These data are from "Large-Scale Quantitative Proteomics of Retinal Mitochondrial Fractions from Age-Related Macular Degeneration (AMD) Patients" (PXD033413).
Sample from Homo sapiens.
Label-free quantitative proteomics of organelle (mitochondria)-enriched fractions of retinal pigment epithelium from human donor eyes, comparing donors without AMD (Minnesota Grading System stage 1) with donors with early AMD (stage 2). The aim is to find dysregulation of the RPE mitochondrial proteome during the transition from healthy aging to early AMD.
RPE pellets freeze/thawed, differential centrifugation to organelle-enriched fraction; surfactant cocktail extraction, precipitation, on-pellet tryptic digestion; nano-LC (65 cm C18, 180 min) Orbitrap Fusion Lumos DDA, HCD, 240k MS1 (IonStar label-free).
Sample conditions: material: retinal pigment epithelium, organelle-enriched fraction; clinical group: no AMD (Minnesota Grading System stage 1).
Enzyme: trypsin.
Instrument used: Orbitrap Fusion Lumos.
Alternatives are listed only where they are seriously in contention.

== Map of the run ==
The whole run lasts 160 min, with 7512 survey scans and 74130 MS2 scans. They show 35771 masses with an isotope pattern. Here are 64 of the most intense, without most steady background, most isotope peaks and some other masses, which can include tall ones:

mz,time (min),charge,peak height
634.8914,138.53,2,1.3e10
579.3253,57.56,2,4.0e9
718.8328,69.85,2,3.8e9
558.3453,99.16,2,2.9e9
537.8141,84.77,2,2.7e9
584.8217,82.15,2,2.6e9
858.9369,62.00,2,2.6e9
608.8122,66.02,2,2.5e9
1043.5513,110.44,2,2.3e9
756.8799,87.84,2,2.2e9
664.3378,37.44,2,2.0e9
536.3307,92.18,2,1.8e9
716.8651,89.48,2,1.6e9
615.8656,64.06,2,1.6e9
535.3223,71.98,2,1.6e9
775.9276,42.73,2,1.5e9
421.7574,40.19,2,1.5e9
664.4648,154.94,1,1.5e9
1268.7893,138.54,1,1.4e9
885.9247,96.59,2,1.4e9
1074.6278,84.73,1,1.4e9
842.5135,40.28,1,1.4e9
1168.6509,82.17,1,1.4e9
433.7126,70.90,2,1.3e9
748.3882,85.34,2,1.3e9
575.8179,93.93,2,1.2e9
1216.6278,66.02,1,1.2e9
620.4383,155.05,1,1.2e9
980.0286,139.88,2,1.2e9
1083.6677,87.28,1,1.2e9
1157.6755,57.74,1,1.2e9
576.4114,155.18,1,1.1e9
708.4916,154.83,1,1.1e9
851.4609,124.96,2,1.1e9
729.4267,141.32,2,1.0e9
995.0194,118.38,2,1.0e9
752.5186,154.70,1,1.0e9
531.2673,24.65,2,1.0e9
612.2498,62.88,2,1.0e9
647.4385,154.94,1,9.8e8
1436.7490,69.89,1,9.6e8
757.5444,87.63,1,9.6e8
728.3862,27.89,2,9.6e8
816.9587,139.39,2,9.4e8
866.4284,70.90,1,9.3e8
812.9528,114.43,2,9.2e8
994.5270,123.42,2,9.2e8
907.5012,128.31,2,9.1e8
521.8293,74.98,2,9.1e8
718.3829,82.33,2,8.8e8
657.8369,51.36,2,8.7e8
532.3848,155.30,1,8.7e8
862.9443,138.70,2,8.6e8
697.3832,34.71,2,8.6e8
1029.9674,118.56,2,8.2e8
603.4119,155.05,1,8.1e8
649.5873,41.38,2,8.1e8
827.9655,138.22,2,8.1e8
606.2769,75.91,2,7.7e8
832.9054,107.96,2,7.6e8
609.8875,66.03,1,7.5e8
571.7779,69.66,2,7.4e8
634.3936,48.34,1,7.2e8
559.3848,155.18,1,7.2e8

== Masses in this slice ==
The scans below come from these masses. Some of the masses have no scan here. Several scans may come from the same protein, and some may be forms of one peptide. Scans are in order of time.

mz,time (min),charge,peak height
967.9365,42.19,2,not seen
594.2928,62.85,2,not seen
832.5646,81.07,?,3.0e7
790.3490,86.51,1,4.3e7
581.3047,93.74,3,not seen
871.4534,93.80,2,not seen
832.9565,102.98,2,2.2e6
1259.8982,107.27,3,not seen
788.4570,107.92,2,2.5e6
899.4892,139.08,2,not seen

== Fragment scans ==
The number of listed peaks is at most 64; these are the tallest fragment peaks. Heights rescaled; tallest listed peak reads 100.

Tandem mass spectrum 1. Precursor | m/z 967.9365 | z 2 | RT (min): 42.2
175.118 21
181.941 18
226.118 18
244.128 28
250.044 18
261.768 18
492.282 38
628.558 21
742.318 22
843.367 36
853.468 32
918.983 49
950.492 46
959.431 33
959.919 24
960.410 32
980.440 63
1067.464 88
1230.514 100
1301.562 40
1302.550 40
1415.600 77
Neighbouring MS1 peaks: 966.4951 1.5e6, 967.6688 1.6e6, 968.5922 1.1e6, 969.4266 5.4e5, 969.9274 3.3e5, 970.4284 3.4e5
Peptide call: KDYINAYSHTMSEYGR - 99%
Peak labels:
- 175.118: y1
- 742.318: y6
- 843.367: y7
- 980.440: y8
- 1067.464: y9
- 1230.514: y10
- 1301.562: y11
- 1415.600: y12
- 244.128: b2
- 226.118: b2-H2O
- 959.431: parent-NH3(2+)

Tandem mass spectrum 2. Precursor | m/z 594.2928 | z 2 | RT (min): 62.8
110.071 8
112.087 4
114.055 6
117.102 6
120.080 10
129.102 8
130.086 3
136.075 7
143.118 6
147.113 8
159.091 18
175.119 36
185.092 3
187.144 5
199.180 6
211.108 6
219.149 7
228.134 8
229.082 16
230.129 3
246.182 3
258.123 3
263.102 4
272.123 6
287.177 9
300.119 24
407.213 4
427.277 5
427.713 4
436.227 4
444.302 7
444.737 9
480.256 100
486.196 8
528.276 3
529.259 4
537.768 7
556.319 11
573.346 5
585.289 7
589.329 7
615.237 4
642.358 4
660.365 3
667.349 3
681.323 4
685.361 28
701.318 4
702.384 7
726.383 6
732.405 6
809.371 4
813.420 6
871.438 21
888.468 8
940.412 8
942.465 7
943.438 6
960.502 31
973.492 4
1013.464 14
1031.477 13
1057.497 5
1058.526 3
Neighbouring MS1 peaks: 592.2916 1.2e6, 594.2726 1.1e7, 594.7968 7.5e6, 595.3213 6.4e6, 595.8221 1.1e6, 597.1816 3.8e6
Peptide call: [+42.0106]-ADAWEEIRR - 99%
Peak labels:
- 175.119: y1
- 444.302: y3
- 573.346: y4
- 287.177: y4(2+)
- 702.384: y5
- 888.468: y6
- 444.737: y6(2+)
- 480.256: y7(2+)
- 537.768: y8(2+)
- 114.055: b1
- 229.082: b2
- 300.119: b3
- 486.196: b4
- 615.237: b5
- 1013.464: b8
- 427.277: y3-NH3
- 556.319: y4-NH3
- 685.361: y5-NH3
- 871.438: y6-NH3
- 436.227: y6-NH3(2+)
- 1057.497: y8-NH3
- 529.259: y8-NH3(2+)
- 272.123: a3
- 585.289: parent-H2O(2+)
- 230.129: internal-AW-CO
- 258.123: internal-AW
- 528.276: internal-EEIR
- 112.087: imm R-NH3
- 159.091: imm W

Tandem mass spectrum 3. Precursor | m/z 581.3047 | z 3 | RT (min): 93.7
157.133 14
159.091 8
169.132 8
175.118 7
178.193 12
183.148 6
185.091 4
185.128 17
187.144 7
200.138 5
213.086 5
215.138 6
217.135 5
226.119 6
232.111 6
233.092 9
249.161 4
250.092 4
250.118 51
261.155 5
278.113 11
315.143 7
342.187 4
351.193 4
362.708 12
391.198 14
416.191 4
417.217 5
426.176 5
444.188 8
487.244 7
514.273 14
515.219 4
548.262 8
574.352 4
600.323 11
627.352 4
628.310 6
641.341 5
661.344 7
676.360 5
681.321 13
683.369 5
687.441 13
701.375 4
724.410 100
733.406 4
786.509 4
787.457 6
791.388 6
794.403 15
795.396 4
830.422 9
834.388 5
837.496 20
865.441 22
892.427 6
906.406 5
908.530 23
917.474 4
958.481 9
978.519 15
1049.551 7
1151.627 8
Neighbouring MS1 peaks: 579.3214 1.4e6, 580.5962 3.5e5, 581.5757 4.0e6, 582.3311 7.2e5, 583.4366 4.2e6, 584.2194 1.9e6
Peptide call: NYLAEGWALPITHTR - 99%
Peak labels:
- 175.118: y1
- 514.273: y4
- 627.352: y5
- 724.410: y6
- 362.708: y6(2+)
- 837.496: y7
- 908.530: y8
- 1151.627: y10
- 676.360: y12(2+)
- 278.113: b2
- 391.198: b3
- 250.118: a2
- 157.133: internal-LA-CO
- 185.128: internal-LA
- 187.144: internal-IT-CO
- 215.138: internal-IT
- 315.143: internal-GWA
- 444.188: internal-AEGW
- 159.091: imm W

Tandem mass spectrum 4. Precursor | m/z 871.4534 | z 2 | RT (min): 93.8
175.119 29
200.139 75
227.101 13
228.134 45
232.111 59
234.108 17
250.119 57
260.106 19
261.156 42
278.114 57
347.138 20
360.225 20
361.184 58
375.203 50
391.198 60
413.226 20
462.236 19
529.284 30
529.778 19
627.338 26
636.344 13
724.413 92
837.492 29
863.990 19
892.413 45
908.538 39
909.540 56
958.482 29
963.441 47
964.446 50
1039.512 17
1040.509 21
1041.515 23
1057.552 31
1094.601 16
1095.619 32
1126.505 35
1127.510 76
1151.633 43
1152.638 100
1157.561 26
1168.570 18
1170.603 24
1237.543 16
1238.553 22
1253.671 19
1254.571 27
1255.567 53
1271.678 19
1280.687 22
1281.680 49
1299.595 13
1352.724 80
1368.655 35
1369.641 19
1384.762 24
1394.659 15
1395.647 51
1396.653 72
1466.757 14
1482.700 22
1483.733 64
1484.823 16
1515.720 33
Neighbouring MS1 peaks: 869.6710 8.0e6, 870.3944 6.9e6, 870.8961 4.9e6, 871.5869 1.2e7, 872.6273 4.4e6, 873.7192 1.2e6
The same neutral mass as scan 3, in a different charge state and at about the same time. Shared peaks include scan 3's b2, b3, y1, y6, y7, y8 and y10.
Peptide call: NYLAEGWALPITHTR - 99%
Peak labels:
- 175.119: y1
- 413.226: y3
- 724.413: y6
- 837.492: y7
- 908.538: y8
- 1094.601: y9
- 1151.633: y10
- 1280.687: y11
- 278.114: b2
- 391.198: b3
- 462.236: b4
- 1466.757: b13
- 260.106: b2-H2O
- 250.119: a2
Another precursor seems to contribute: NIFLQYASTEVDGER [z=2] - b2 228.134, y3 361.184, b3 375.203, y9 963.441, y10 1126.505

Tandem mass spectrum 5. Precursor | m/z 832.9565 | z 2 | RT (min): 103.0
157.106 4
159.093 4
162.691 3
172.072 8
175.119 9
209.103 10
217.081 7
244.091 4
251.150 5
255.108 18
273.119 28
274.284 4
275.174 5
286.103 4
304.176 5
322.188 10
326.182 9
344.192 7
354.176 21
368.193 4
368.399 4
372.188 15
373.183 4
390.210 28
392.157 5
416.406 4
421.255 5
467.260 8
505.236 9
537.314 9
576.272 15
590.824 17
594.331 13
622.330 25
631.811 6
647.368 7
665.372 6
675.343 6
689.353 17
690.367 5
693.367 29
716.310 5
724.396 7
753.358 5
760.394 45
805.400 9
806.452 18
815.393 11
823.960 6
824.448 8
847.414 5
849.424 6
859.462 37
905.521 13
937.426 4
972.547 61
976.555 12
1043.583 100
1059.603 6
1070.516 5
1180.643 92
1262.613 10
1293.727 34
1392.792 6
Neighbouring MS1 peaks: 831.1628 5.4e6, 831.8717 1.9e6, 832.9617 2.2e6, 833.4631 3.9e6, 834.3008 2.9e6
Peptide call: GNTVLHALVAIADNTR - 99%
Peak labels:
- 175.119: y1
- 390.210: y3
- 505.236: y4
- 576.272: y5
- 689.353: y6
- 760.394: y7
- 859.462: y8
- 972.547: y9
- 1043.583: y10
- 1180.643: y11
- 590.824: y11(2+)
- 1293.727: y12
- 647.368: y12(2+)
- 1392.792: y13
- 172.072: b2
- 273.119: b3
- 372.188: b4
- 622.330: b6
- 693.367: b7
- 806.452: b8
- 905.521: b9
- 976.555: b10
- 373.183: y3-NH3
- 255.108: b3-H2O
- 354.176: b4-H2O
- 467.260: b5-H2O
- 344.192: a4
- 665.372: a7
- 824.448: parent-NH3(2+)
- 209.103: internal-HA
- 251.150: internal-LH
- 322.188: internal-LHA
- 421.255: internal-VLHA

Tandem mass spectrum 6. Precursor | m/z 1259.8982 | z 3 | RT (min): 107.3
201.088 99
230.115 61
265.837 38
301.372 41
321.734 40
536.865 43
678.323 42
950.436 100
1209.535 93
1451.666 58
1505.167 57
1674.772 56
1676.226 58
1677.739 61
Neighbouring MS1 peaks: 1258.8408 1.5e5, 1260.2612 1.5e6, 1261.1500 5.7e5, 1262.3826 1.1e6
Peptide call: AETQPELGTWGDGKGEDELSPEEIQMFEQENQR - 60%; or none of these - 40%
Peak labels:
- 950.436: y7
- 1209.535: y9
- 1451.666: y11
- 1505.167: y26(2+)
- 201.088: b2
- 230.115: internal-TQ

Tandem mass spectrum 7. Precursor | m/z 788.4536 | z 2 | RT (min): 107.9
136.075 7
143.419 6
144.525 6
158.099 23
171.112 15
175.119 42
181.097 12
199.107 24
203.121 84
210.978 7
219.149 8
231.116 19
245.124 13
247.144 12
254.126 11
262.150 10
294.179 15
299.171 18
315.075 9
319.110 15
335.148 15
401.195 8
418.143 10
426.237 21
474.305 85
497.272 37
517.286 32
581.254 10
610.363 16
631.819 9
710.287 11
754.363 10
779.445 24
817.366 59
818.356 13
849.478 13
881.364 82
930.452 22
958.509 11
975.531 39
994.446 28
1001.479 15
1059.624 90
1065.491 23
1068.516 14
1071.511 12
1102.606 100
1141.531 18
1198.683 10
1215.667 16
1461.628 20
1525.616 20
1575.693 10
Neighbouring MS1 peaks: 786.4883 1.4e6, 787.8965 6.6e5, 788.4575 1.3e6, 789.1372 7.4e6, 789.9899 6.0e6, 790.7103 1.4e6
Peptide call: VFNRPILFDIVSR - 99%
Peak labels:
- 175.119: y1
- 262.150: y2
- 474.305: y4
- 849.478: y7
- 1059.624: y9
- 247.144: b2
- 517.286: b4
- 1102.606: b9
- 1215.667: b10
- 245.124: y2-NH3
- 1198.683: b10-NH3
- 219.149: a2
- 779.445: parent-H2O(2+)

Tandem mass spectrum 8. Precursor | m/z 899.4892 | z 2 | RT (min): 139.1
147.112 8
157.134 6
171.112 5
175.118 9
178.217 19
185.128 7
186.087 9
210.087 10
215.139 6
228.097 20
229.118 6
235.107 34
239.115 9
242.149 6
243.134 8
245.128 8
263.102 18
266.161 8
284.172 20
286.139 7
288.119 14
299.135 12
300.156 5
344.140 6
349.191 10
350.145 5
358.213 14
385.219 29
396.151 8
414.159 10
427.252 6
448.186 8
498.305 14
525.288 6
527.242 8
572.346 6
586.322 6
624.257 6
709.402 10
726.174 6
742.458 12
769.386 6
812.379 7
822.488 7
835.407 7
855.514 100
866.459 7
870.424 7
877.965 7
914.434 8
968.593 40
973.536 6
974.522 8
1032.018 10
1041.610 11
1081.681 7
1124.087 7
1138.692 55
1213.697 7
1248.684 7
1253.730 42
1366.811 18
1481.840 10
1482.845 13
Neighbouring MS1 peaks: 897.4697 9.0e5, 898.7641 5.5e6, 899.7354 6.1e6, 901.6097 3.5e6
Peptide call: GSTADLDGLLPFLLTHK - 99%
Peak labels:
- 147.112: y1
- 284.172: y2
- 385.219: y3
- 498.305: y4
- 855.514: y7
- 968.593: y8
- 1081.681: y9
- 1138.692: y10
- 1253.730: y11
- 1366.811: y12
- 1481.840: y13
- 266.161: y2-H2O
- 228.097: b3-H2O
- 299.135: b4-H2O
- 414.159: b5-H2O
- 527.242: b6-H2O
- 812.379: b9-H2O
- 171.112: internal-GL
- 215.139: internal-LT
- 229.118: internal-DL
- 239.115: internal-TH
- 245.128: internal-PF
- 286.139: internal-LDG
- 288.119: internal-TAD
- 300.156: internal-ADL
- 358.213: internal-LPF
- 572.346: internal-PFLLT
- 709.402: internal-PFLLTH
- 1482.845: y13 isotope

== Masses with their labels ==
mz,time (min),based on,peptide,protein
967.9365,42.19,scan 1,KDYINAYSHTMSEYGR,STX18
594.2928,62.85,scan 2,[+42.0106]-ADAWEEIRR,UFL1
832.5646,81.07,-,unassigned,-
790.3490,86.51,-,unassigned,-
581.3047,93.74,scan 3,NYLAEGWALPITHTR,TRAPPC10
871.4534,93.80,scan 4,NYLAEGWALPITHTR,TRAPPC10
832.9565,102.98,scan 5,GNTVLHALVAIADNTR,TRPV4
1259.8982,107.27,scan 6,AETQPELGTWGDGKGEDELSPEEIQMFEQENQR (uncertain),"STX18, if the peptide is right"
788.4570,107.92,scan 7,VFNRPILFDIVSR,TRPV4
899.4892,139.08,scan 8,GSTADLDGLLPFLLTHK,TRPV4

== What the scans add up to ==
- Scans 5, 7 and 8: 3 peptides of Transient receptor potential cation channel subfamily V member 4 (TRPV4, Q9HBA0). These scans cover residues 148-177 and 321-336 of its 871 residues.